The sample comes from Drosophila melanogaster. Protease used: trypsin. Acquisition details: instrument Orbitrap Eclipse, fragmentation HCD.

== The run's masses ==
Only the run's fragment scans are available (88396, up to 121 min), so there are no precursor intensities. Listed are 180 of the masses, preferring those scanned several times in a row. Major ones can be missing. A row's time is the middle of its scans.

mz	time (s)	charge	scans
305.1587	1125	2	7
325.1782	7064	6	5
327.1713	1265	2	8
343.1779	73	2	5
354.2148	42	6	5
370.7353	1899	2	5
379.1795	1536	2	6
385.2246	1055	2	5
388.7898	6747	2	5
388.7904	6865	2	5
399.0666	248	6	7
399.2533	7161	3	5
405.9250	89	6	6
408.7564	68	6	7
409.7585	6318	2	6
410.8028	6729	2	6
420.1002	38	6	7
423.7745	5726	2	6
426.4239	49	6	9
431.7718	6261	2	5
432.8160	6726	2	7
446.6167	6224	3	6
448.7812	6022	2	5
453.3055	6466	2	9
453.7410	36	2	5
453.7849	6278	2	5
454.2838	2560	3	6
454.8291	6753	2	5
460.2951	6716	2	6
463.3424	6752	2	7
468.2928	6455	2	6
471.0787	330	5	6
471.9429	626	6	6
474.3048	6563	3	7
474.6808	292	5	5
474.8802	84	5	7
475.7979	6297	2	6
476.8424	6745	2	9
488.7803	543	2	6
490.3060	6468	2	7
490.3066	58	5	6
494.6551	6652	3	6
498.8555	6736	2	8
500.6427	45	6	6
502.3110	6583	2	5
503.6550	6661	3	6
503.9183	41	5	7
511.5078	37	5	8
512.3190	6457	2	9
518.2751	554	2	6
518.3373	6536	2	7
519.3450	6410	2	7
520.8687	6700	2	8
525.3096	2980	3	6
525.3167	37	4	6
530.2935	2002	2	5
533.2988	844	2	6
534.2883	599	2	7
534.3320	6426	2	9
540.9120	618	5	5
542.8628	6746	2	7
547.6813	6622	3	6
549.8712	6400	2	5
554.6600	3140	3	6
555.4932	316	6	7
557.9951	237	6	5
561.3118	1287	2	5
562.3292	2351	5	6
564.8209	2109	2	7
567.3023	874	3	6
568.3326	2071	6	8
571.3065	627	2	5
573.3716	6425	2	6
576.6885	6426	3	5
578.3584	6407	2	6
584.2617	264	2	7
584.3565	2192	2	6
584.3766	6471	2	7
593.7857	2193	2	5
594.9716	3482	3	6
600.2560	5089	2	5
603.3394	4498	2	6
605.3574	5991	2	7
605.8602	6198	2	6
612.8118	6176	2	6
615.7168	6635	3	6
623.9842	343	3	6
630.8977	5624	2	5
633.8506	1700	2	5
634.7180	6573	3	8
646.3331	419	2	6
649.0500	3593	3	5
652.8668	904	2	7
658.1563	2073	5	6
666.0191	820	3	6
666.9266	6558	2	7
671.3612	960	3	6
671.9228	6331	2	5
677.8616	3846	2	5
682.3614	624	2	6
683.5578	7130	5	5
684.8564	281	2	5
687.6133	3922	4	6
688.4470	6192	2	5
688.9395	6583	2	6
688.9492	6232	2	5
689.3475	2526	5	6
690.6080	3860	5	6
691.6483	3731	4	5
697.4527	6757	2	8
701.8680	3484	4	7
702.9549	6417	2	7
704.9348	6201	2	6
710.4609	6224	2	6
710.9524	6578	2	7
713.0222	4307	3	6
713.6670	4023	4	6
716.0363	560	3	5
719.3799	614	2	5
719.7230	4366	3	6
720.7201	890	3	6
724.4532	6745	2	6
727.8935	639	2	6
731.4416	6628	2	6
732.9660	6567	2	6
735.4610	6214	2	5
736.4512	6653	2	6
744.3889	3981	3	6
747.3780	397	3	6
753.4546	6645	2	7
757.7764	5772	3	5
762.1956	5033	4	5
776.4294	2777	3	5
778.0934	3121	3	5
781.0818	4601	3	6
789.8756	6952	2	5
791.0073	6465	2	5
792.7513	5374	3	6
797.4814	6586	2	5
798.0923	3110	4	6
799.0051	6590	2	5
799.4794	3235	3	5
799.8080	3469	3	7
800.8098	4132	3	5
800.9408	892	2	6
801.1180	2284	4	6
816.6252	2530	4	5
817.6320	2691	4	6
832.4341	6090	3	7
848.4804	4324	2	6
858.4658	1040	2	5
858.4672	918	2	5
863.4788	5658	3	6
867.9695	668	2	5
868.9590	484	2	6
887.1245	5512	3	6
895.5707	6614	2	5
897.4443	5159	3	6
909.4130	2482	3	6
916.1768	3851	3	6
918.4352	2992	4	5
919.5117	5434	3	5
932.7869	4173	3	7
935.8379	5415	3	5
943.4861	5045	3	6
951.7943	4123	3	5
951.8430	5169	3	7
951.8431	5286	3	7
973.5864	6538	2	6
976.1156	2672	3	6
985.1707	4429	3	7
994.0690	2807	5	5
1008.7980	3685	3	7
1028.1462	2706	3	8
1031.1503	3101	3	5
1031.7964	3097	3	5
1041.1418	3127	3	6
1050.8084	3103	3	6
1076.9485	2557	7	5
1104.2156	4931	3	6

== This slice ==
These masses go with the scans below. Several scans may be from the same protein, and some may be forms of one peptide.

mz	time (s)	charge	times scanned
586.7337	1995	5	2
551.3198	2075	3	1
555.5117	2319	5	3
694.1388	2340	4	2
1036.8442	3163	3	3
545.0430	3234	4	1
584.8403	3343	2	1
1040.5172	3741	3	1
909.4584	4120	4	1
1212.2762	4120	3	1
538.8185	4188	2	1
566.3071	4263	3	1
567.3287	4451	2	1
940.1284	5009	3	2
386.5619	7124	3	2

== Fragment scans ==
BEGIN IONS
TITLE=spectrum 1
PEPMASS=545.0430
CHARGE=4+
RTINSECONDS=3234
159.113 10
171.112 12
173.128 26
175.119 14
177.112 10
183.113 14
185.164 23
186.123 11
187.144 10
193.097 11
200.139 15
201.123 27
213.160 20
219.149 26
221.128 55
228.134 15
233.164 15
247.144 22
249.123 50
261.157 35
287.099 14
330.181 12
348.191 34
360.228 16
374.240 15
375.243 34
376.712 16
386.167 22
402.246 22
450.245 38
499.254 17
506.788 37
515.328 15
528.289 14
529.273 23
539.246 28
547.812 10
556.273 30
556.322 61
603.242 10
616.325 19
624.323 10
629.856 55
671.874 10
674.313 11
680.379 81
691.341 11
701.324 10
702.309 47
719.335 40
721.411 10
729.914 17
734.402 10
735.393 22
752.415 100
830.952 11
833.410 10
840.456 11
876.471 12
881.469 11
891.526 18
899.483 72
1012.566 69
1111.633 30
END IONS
Hits:
* VGDNIGYVTFVLFPRHTNK - 0.99
Source protein: Actin-related protein 2/3 complex subunit 2 (Arpc2, Q9VIM5)
Peak labels: [(171.11, "int(IG)"), (173.13, "int(VT-CO)"), (183.11, "int(VT-H2O)"), (185.16, "int(VL-CO)"), (200.14, "int(NI-CO)"), (201.12, "int(VT)"), (213.16, "int(VL)"), (219.15, "int(FV-CO)"), (221.13, "int(TF-CO)"), (228.13, "int(NI)"), (247.14, "int(FV)"), (249.12, "int(TF)"), (261.16, "y2"), (287.10, "int(GDN)"), (330.18, "int(VTF-H2O)"), (348.19, "int(VTF)"), (360.23, "int(FVL)"), (376.71, "y6(2+)"), (386.17, "b4"), (450.25, "y7(2+)"), (499.25, "b5"), (506.79, "y8(2+)"), (539.25, "b6-NH3"), (547.81, "y9-NH3(2+)"), (556.27, "b6"), (556.32, "y9(2+)"), (629.86, "y10(2+)"), (680.38, "y11(2+)"), (691.34, "a7"), (701.32, "b7-H2O"), (702.31, "b7-NH3"), (719.34, "b7"), (729.91, "y12(2+)"), (734.40, "y6-H2O"), (735.39, "y6-NH3"), (752.42, "y6"), (830.95, "b15-H2O(2+)"), (881.47, "y7-H2O"), (899.48, "y7"), (1012.57, "y8"), (1111.63, "y9")]

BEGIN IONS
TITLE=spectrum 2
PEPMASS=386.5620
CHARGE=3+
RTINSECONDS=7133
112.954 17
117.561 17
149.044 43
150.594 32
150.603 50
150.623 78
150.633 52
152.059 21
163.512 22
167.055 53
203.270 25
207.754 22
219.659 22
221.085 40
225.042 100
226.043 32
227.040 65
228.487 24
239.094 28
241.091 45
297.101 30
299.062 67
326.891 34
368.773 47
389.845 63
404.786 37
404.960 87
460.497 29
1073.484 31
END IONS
Hits: unknown

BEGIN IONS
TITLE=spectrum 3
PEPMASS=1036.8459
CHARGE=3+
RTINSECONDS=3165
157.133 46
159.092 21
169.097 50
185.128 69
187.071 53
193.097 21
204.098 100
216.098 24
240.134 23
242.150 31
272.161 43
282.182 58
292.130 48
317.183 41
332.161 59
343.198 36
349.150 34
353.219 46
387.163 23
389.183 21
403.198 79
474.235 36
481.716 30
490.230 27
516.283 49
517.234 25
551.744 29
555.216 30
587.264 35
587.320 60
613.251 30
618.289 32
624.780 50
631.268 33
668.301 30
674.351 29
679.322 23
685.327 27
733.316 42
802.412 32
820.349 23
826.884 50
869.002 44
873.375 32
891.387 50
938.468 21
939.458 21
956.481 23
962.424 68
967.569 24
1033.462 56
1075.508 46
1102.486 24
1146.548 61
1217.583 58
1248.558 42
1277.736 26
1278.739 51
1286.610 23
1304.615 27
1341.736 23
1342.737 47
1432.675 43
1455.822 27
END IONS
Hits:
* ALPAYASGADSAAASAGYQLLQSGNQGLSALAN - 0.90
Source protein: Chorion protein S38 (Cp38, P07183)
Peak labels: [(157.13, "a2"), (185.13, "b2"), (187.07, "y2-NH3"), (204.10, "y2"), (216.10, "int(ASG)"), (272.16, "int(LSA)"), (282.18, "b3"), (292.13, "int(AGY)"), (317.18, "y3"), (332.16, "int(PAY)"), (343.20, "int(SALA)"), (349.15, "int(GYQ)"), (353.22, "b4"), (387.16, "int(QSGN)"), (403.20, "int(PAYA)"), (490.23, "int(PAYAS)"), (516.28, "b5"), (587.32, "b6"), (674.35, "b7"), (802.41, "b9"), (1075.51, "b12"), (1146.55, "b13"), (1217.58, "b14"), (1286.61, "b15-H2O"), (1304.62, "b15"), (1432.68, "b17")]

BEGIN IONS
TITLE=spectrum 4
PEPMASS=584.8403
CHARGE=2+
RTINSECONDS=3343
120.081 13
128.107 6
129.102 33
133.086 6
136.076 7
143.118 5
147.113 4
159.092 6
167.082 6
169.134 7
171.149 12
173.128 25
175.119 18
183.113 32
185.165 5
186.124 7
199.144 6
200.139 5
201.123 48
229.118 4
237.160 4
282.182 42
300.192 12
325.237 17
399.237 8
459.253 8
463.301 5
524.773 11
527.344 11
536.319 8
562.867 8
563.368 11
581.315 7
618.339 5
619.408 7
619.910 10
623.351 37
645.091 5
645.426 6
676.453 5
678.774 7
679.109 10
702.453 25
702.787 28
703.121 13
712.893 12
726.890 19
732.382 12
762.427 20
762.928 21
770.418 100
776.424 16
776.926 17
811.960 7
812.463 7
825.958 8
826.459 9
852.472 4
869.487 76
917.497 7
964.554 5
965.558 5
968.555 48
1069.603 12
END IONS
Hits:
* VTVVFSTIFR - 0.99
Source protein: Actin-related protein 2/3 complex subunit 2 (Arpc2, Q9VIM5)
Peak labels: [(120.08, "Imm-F"), (171.15, "int(VV-CO)"), (173.13, "a2"), (175.12, "y1"), (183.11, "b2-H2O"), (199.14, "int(VV)"), (201.12, "b2"), (282.18, "b3-H2O"), (300.19, "b3"), (536.32, "y4"), (623.35, "y5"), (770.42, "y6"), (869.49, "y7"), (968.56, "y8"), (1069.60, "y9")]

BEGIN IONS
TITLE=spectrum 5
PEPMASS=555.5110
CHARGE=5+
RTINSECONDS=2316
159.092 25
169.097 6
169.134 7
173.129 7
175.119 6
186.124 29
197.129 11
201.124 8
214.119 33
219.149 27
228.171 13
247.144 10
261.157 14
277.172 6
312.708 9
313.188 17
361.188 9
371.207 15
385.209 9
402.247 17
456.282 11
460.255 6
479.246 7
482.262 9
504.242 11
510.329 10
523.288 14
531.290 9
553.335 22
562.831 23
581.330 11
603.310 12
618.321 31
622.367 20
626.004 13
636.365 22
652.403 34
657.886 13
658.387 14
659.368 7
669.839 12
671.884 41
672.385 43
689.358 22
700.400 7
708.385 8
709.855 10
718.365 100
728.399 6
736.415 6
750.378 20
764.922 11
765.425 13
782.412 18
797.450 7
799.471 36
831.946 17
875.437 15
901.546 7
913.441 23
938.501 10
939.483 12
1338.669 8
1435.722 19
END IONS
Hits:
* VKVEPVFVNVVKPPAEKYFVNENK - 0.99
Source protein: Chorion protein S38 (Cp38, P07183)
Peak labels: [(228.17, "b2"), (261.16, "y2"), (277.17, "b5(2+)"), (313.19, "int(VNV)"), (361.19, "int(FVN)"), (456.28, "b4"), (460.26, "int(VFVN)"), (479.25, "y12(3+)"), (504.24, "y4"), (523.29, "int(PPAEK)"), (553.34, "b5"), (603.31, "y5"), (626.00, "y16(3+)"), (652.40, "b6"), (669.84, "y11(2+)"), (709.86, "y12-NH3(2+)"), (718.37, "y12(2+)"), (750.38, "y6"), (782.41, "y13(2+)"), (799.47, "b7"), (831.95, "y14(2+)"), (913.44, "y7"), (938.50, "y16(2+)"), (1338.67, "y11"), (1435.72, "y12")]
Likely co-fragmented peptide: LRALRLETGNFAWASEGVAR, charge 4, m/z 555.05; its peaks: y1 175.12, y4 402.25, y5 531.29, y6 618.32, y7 689.36, y8 875.44

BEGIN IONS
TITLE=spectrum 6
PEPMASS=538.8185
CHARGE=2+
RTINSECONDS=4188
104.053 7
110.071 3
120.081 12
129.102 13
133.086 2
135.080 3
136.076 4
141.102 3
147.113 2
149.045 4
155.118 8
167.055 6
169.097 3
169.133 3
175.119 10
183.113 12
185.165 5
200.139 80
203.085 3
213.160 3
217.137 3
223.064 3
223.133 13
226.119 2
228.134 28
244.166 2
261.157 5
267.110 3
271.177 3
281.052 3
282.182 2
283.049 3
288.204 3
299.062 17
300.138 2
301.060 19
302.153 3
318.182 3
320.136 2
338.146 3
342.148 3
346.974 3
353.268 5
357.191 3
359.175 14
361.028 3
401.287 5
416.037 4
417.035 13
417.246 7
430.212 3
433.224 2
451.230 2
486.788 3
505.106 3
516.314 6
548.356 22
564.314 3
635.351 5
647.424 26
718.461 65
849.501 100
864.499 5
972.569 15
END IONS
Hits:
* NLMAVFLLR - 0.99
Source protein: GH07444p (Dmel\CG1309, Q9VZF1)
Peak labels: [(104.05, "Imm-M"), (120.08, "Imm-F"), (175.12, "y1"), (200.14, "a2"), (203.09, "int(MA)"), (228.13, "b2"), (271.18, "y2-NH3"), (288.20, "y2"), (302.15, "int(MAV)"), (318.18, "int(AVF)"), (342.15, "b3-NH3"), (359.18, "b3"), (401.29, "y3"), (430.21, "b4"), (548.36, "y4"), (647.42, "y5"), (718.46, "y6"), (849.50, "y7")]

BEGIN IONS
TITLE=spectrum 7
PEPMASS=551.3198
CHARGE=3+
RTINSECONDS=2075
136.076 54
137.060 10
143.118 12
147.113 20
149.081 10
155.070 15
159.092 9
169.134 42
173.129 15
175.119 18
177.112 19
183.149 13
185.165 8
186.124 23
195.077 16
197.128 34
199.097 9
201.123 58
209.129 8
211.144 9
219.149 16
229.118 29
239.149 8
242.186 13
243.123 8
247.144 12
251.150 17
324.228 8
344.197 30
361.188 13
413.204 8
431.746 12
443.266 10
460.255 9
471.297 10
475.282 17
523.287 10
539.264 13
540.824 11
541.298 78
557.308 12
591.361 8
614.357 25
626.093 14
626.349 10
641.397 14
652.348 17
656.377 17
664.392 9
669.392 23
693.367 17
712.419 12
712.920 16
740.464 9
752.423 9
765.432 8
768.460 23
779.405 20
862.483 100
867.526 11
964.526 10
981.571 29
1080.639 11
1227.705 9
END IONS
Hits:
* VEPVFVNVVKPPAEK - 0.99
Source protein: Chorion protein S38 (Cp38, P07183)
Peak labels: [(147.11, "y1"), (201.12, "a2"), (229.12, "b2"), (344.20, "int(PVF)"), (361.19, "int(FVN)"), (443.27, "int(PVFV)"), (460.26, "int(VFVN)"), (475.28, "y13(3+)"), (523.29, "y5-H2O"), (540.82, "y10(2+)"), (541.30, "y5"), (557.31, "int(PVFVN)"), (614.36, "y11(2+)"), (656.38, "int(PVFVNV)"), (669.39, "y6"), (712.42, "y13(2+)"), (712.92, "y13(2+) iso1"), (768.46, "y7"), (867.53, "y8"), (981.57, "y9"), (1080.64, "y10"), (1227.71, "y11")]

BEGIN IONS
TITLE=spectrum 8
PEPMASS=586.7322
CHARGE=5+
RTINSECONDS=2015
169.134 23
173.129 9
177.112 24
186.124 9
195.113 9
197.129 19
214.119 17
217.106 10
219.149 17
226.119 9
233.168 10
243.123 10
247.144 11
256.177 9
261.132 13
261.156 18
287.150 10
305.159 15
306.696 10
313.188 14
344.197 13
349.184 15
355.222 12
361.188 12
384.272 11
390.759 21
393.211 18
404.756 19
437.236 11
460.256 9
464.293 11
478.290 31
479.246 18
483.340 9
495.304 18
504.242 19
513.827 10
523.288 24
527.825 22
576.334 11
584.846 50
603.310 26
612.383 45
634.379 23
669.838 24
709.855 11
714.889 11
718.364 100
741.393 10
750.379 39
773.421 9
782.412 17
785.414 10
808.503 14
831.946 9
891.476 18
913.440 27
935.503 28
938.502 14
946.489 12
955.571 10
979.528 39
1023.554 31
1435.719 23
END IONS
Relative to scan 5, this peptide measures about 156.11 Da heavier. Shared peaks include scan 5's y7, y11(2+), y12, y12(2+), y12(3+), y13(2+), y14(2+) and y16(2+). Shifted by that mass, divided by the ion's charge: scan 5's b2 to 384.27 (b3 here), b4 to 612.38 (b5 here), b5(2+) to 355.22 (b6(2+) here), b6 to 808.50 (b7 here), b7 to 955.57 (b8 here).
Hits:
* RVKVEPVFVNVVKPPAEKYFVNENK - 0.99
Source protein: Chorion protein S38 (Cp38, P07183)
Peak labels: [(169.13, "int(PV-CO)"), (186.12, "int(VN-CO)"), (195.11, "int(PP)"), (197.13, "int(PV)"), (214.12, "int(VN)"), (219.15, "int(VF-CO)"), (233.17, "b4-H2O(2+)"), (247.14, "int(VF)"), (256.18, "b2"), (261.16, "y2"), (306.70, "b5(2+)"), (313.19, "int(VNV)"), (344.20, "int(PVF)"), (355.22, "b6(2+)"), (361.19, "int(FVN)"), (384.27, "b3"), (404.76, "b7(2+)"), (460.26, "int(VFVN)"), (478.29, "b8(2+)"), (479.25, "y12(3+)"), (483.34, "b4"), (504.24, "y4"), (523.29, "int(PPAEK)"), (527.83, "b9(2+)"), (576.33, "b10-NH3(2+)"), (584.85, "b10(2+)"), (603.31, "y5"), (612.38, "b5"), (634.38, "b11(2+)"), (669.84, "y11(2+)"), (709.86, "y12-NH3(2+)"), (718.36, "y12(2+)"), (750.38, "y6"), (773.42, "y20(3+)"), (782.41, "y13(2+)"), (808.50, "b7"), (831.95, "y14(2+)"), (913.44, "y7"), (938.50, "y16(2+)"), (955.57, "b8"), (979.53, "y17-NH3(2+)"), (1435.72, "y12")]

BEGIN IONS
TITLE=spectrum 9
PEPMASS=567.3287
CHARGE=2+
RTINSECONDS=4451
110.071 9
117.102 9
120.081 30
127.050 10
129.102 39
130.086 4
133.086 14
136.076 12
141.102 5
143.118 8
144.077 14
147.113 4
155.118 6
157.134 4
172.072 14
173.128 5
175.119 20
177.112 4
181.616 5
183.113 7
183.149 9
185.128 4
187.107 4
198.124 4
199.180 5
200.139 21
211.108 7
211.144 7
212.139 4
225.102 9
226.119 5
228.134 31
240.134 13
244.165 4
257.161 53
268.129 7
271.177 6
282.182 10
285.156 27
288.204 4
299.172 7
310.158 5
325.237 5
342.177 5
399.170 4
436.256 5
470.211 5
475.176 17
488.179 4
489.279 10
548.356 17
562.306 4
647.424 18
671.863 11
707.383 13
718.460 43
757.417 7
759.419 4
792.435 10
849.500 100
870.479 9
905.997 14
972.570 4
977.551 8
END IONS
Compared with scan 6, the neutral mass is about 57.02 Da heavier. Recurring here: that scan's y1, y2, y4, y5, y6 and y7. Shifted by that mass: that scan's b2 to 285.16.
Hits:
* [Carbamidomethyl]-NLMAVFLLR - 0.80
* another sequence or form - 0.20
Source protein: GH07444p (Dmel\CG1309, Q9VZF1), if the peptide is right
Peak labels: [(120.08, "Imm-F"), (144.08, "a1"), (172.07, "b1"), (175.12, "y1"), (257.16, "a2"), (268.13, "b2-NH3"), (271.18, "y2-NH3"), (285.16, "b2"), (288.20, "y2"), (399.17, "b3-NH3"), (470.21, "b4-NH3"), (548.36, "y4"), (647.42, "y5"), (718.46, "y6"), (849.50, "y7")]

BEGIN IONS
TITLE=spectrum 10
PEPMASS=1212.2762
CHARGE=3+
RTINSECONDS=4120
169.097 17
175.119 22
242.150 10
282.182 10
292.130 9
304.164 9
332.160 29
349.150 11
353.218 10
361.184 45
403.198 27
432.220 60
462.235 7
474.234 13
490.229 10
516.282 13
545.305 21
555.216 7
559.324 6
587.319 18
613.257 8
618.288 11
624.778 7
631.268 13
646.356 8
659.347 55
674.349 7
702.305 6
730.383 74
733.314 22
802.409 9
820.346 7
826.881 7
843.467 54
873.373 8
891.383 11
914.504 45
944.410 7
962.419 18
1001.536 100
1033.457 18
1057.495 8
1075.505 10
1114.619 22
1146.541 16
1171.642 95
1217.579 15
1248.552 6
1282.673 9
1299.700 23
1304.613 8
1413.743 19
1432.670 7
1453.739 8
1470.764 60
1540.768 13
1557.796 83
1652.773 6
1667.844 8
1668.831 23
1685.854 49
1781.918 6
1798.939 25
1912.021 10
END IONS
Compared with scan 3, the neutral mass is about 526.29 Da heavier. Recurring here: scan 3's b6, b7, b9, b12, b13, b14, b15 and b17. Moved by the same mass: scan 3's y2 to 730.38 (y7 here), y3 to 843.47 (y8 here).
Hits:
* ALPAYASGADSAAASAGYQLLQSGNQGLSALANIAGER - 0.99
Source protein: Chorion protein S38 (Cp38, P07183)
Peak labels: [(169.10, "int(PA)"), (175.12, "y1"), (242.15, "int(QL)"), (282.18, "b3"), (292.13, "int(YQ)"), (304.16, "y2"), (332.16, "int(PAY)"), (349.15, "int(GYQ)"), (353.22, "b4"), (361.18, "y3"), (403.20, "int(PAYA)"), (432.22, "y4"), (462.24, "int(GYQL)"), (490.23, "int(PAYAS)"), (516.28, "b5"), (545.31, "y5"), (559.32, "a6"), (587.32, "b6"), (646.36, "a7"), (659.35, "y6"), (674.35, "b7"), (730.38, "y7"), (802.41, "b9"), (843.47, "y8"), (914.50, "y9"), (1001.54, "y10"), (1057.50, "b12-H2O"), (1075.51, "b12"), (1114.62, "y11"), (1146.54, "b13"), (1171.64, "y12"), (1217.58, "b14"), (1282.67, "y13-NH3"), (1299.70, "y13"), (1304.61, "b15"), (1413.74, "y14"), (1432.67, "b17"), (1453.74, "y15-NH3"), (1470.76, "y15"), (1540.77, "y16-NH3"), (1557.80, "y16"), (1667.84, "y17-H2O"), (1668.83, "y17-NH3"), (1685.85, "y17"), (1781.92, "y18-NH3"), (1798.94, "y18"), (1912.02, "y19")]

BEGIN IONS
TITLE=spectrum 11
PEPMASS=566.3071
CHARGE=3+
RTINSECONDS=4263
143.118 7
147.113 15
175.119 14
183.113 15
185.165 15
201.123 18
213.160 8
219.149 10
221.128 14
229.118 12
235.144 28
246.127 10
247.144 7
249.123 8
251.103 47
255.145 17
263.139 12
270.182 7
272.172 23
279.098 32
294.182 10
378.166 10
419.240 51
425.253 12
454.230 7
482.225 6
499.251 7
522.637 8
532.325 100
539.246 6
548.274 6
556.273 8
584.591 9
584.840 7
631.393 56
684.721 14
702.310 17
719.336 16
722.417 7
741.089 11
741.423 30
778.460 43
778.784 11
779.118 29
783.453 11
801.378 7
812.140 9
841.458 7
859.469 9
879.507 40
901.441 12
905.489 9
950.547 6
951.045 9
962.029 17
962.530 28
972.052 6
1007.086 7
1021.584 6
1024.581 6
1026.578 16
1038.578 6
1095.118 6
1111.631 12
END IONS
Compared with scan 1, the neutral mass is about 480.24 Da lighter. The peaks in common include that scan's b5, b6 and b7. Shifted by that mass: that scan's y6 to 272.17 (y2 here), y7 to 419.24 (y3 here), y8 to 532.33 (y4 here), y9 to 631.39 (y5 here).
Hits:
* VGDNIGYVTFVLFPR - 0.99
Source protein: Actin-related protein 2/3 complex subunit 2 (Arpc2, Q9VIM5)
Peak labels: [(175.12, "y1"), (183.11, "int(VT-H2O)"), (185.17, "int(VL-CO)"), (201.12, "int(VT)"), (213.16, "int(VL)"), (219.15, "int(FV-CO)"), (221.13, "int(TF-CO)"), (235.14, "int(YV-CO)"), (247.14, "int(FV)"), (249.12, "int(TF)"), (255.15, "y2-NH3"), (263.14, "int(YV)"), (272.17, "y2"), (419.24, "y3"), (482.23, "b5-NH3"), (499.25, "b5"), (532.33, "y4"), (539.25, "b6-NH3"), (556.27, "b6"), (631.39, "y5"), (702.31, "b7-NH3"), (719.34, "b7"), (778.46, "y6"), (801.38, "b8-NH3"), (879.51, "y7"), (901.44, "b9-H2O")]

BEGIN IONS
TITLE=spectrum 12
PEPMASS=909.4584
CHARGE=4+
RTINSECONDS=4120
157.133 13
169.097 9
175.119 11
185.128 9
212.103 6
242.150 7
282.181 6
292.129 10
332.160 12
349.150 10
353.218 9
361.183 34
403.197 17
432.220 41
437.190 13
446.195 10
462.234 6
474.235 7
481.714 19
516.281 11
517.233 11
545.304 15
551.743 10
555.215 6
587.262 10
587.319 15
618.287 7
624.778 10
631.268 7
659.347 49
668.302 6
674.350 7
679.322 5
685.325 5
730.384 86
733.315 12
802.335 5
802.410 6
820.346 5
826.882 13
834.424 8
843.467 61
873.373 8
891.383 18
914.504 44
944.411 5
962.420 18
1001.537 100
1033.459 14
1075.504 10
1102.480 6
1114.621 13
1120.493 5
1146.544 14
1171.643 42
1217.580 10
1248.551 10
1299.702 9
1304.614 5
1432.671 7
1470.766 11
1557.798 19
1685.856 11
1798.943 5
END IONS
Same neutral mass as scan 10, at another charge and at about the same time. Recurring here: scan 10's y10, y11, y12, y13, y15, y16, y17 and y18.
Hits:
* ALPAYASGADSAAASAGYQLLQSGNQGLSALANIAGER - 0.99
Source protein: Chorion protein S38 (Cp38, P07183)
Peak labels: [(157.13, "a2"), (169.10, "int(PA)"), (175.12, "y1"), (185.13, "b2"), (242.15, "int(QL)"), (282.18, "b3"), (292.13, "int(YQ)"), (332.16, "int(PAY)"), (349.15, "int(GYQ)"), (353.22, "b4"), (361.18, "y3"), (403.20, "int(PAYA)"), (432.22, "y4"), (462.23, "int(GYQL)"), (516.28, "b5"), (545.30, "y5"), (587.32, "b6"), (659.35, "y6"), (674.35, "b7"), (730.38, "y7"), (802.41, "b9"), (834.42, "y17-H2O(2+)"), (843.47, "y8"), (914.50, "y9"), (1001.54, "y10"), (1075.50, "b12"), (1114.62, "y11"), (1146.54, "b13"), (1171.64, "y12"), (1217.58, "b14"), (1299.70, "y13"), (1304.61, "b15"), (1432.67, "b17"), (1470.77, "y15"), (1557.80, "y16"), (1685.86, "y17"), (1798.94, "y18")]

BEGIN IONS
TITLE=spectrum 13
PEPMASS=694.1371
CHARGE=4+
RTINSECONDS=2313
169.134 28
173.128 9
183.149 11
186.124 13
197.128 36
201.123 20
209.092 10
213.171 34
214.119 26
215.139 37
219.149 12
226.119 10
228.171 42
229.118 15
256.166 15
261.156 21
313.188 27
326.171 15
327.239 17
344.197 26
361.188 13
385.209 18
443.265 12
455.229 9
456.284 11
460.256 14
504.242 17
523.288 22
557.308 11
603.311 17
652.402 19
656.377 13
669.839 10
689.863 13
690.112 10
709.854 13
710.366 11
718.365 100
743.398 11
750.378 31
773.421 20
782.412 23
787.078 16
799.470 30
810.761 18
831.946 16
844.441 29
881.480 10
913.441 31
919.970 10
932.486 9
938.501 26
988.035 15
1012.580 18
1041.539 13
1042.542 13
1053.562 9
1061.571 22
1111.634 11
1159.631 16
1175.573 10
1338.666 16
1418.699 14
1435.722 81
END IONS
The same neutral mass as scan 5, in a different charge state and at about the same time. The peaks in common include scan 5's y7, y11, y11(2+), y12, y12(2+), y13(2+), y14(2+) and y16(2+).
Hits:
* VKVEPVFVNVVKPPAEKYFVNENK - 0.99
Source protein: Chorion protein S38 (Cp38, P07183)
Peak labels: [(169.13, "int(PV-CO)"), (186.12, "int(VN-CO)"), (197.13, "int(PV)"), (201.12, "int(VE-CO)"), (214.12, "int(VN)"), (228.17, "b2"), (229.12, "int(VE)"), (261.16, "y2"), (313.19, "int(VNV)"), (326.17, "int(VEP)"), (327.24, "b3"), (344.20, "int(PVF)"), (361.19, "int(FVN)"), (443.27, "int(PVFV)"), (456.28, "b4"), (460.26, "int(VFVN)"), (504.24, "y4"), (523.29, "int(PPAEK)"), (557.31, "int(PVFVN)"), (603.31, "y5"), (652.40, "b6"), (656.38, "int(PVFVNV)"), (669.84, "y11(2+)"), (709.85, "y12-NH3(2+)"), (718.37, "y12(2+)"), (750.38, "y6"), (773.42, "y20(3+)"), (782.41, "y13(2+)"), (799.47, "b7"), (831.95, "y14(2+)"), (881.48, "y15(2+)"), (913.44, "y7"), (938.50, "y16(2+)"), (988.04, "y17(2+)"), (1012.58, "b9"), (1041.54, "y8"), (1042.54, "y8 iso1"), (1061.57, "y18(2+)"), (1159.63, "y20(2+)"), (1338.67, "y11"), (1418.70, "y12-NH3"), (1435.72, "y12")]

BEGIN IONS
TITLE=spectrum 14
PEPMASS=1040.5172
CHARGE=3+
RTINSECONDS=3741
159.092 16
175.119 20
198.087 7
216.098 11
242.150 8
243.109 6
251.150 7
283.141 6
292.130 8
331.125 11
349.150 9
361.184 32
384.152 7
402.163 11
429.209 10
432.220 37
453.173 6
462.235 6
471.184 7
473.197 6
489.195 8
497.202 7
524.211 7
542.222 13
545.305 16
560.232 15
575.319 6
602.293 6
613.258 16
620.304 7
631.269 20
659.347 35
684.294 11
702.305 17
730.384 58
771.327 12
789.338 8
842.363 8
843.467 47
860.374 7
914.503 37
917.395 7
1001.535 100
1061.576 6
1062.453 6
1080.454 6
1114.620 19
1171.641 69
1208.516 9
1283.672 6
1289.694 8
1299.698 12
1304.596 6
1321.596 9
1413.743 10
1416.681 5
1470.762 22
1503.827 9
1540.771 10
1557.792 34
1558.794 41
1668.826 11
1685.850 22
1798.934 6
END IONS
Against scan 12, this peptide measures about 515.27 Da lighter. The peaks in common include that scan's y10, y11, y12, y13, y15, y16, y17 and y18. Shifted by that mass: scan 12's b12 to 560.23 (b7 here), b13 to 631.27 (b8 here), b14 to 702.31 (b9 here), b15 to 789.34 (b10 here), b17 to 917.40 (b12 here).
Hits:
* ASGADSAAASAGYQLLQSGNQGLSALANIAGER - 0.99
Source protein: Chorion protein S38 (Cp38, P07183)
Peak labels: [(175.12, "y1"), (198.09, "b3-H2O"), (216.10, "b3"), (242.15, "int(QL)"), (243.11, "int(NQ)"), (292.13, "int(YQ)"), (331.13, "int(SGAD)"), (349.15, "int(GYQ)"), (361.18, "y3"), (384.15, "b5-H2O"), (402.16, "b5"), (432.22, "y4"), (462.24, "int(GYQL)"), (471.18, "b6-H2O"), (489.20, "b6"), (542.22, "b7-H2O"), (545.31, "y5"), (560.23, "b7"), (613.26, "b8-H2O"), (631.27, "b8"), (659.35, "y6"), (684.29, "b9-H2O"), (702.31, "b9"), (730.38, "y7"), (771.33, "b10-H2O"), (789.34, "b10"), (842.36, "b11-H2O"), (843.47, "y8"), (860.37, "b11"), (914.50, "y9"), (917.40, "b12"), (1001.54, "y10"), (1062.45, "b13-H2O"), (1080.45, "b13"), (1114.62, "y11"), (1171.64, "y12"), (1208.52, "b14"), (1299.70, "y13"), (1321.60, "b15"), (1413.74, "y14"), (1416.68, "b16-H2O"), (1470.76, "y15"), (1540.77, "y16-NH3"), (1557.79, "y16"), (1558.79, "y16 iso1"), (1668.83, "y17-NH3"), (1685.85, "y17"), (1798.93, "y18")]

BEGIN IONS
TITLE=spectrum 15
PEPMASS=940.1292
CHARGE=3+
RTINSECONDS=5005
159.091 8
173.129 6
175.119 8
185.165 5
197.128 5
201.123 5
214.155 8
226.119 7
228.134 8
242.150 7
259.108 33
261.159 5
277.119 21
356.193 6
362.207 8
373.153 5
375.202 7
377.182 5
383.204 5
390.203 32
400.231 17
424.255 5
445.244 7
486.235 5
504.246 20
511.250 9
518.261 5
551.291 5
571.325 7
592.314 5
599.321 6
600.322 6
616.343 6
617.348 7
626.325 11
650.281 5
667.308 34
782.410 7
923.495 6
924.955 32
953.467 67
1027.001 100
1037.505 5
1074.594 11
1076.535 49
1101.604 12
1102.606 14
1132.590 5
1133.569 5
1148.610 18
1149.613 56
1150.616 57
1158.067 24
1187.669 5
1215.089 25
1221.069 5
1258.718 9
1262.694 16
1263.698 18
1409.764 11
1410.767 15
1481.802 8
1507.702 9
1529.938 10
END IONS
Hits:
* [Acetyl]-SFLNYVFGPNLYMEYRGVPEPQR - 0.99
Source protein: GH07444p (Dmel\CG1309, Q9VZF1)
Peak labels: [(175.12, "y1"), (197.13, "int(VP)"), (226.12, "int(PQ)"), (228.13, "int(LN)"), (259.11, "b2-H2O"), (261.16, "int(FL)"), (277.12, "b2"), (362.21, "a3"), (375.20, "int(FLN)"), (377.18, "int(NYV)"), (383.20, "y3-NH3"), (390.20, "b3"), (400.23, "y3"), (486.24, "b4-H2O"), (504.25, "b4"), (551.29, "y9(2+)"), (626.33, "y5"), (650.28, "b5-NH3"), (667.31, "b5"), (782.41, "y7"), (924.96, "y15(2+)"), (953.47, "y16(2+)"), (1027.00, "y17(2+)"), (1076.54, "y18(2+)"), (1158.07, "y19(2+)"), (1215.09, "y20(2+)"), (1507.70, "y12-NH3")]

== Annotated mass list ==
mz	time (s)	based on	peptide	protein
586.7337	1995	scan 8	RVKVEPVFVNVVKPPAEKYFVNENK	Cp38
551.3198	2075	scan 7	VEPVFVNVVKPPAEK	Cp38
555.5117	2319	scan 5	VKVEPVFVNVVKPPAEKYFVNENK	Cp38
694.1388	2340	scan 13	VKVEPVFVNVVKPPAEKYFVNENK	Cp38
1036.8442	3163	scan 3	ALPAYASGADSAAASAGYQLLQSGNQGLSALAN	Cp38
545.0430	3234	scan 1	VGDNIGYVTFVLFPRHTNK	Arpc2
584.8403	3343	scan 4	VTVVFSTIFR	Arpc2
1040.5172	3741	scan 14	ASGADSAAASAGYQLLQSGNQGLSALANIAGER	Cp38
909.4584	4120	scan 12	ALPAYASGADSAAASAGYQLLQSGNQGLSALANIAGER	Cp38
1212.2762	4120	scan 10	ALPAYASGADSAAASAGYQLLQSGNQGLSALANIAGER	Cp38
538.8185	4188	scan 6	NLMAVFLLR	GH07444p (Q9VZF1)
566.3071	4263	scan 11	VGDNIGYVTFVLFPR	Arpc2
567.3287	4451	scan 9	[Carbamidomethyl]-NLMAVFLLR (uncertain)	GH07444p (Q9VZF1), if the peptide is right
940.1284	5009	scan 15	[Acetyl]-SFLNYVFGPNLYMEYRGVPEPQR	GH07444p (Q9VZF1)
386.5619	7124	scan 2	unassigned	-

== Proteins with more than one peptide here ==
- Scans 1, 4 and 11: 3 peptides of Actin-related protein 2/3 complex subunit 2 (Arpc2, Q9VIM5). These scans cover residues 161-170 and 216-234 of its 301 residues.
- Scans 3, 5, 7, 8, 10, 12, 13 and 14: 6 peptides of Chorion protein S38 (Cp38, P07183). These scans cover residues 171-195 and 241-278 of its 306 residues.
- Scans 6 and 15: 2 peptides of GH07444p (Dmel\CG1309, Q9VZF1). These scans cover residues 2-24 and 482-490 of its 524 residues. Scan 9 may belong here too.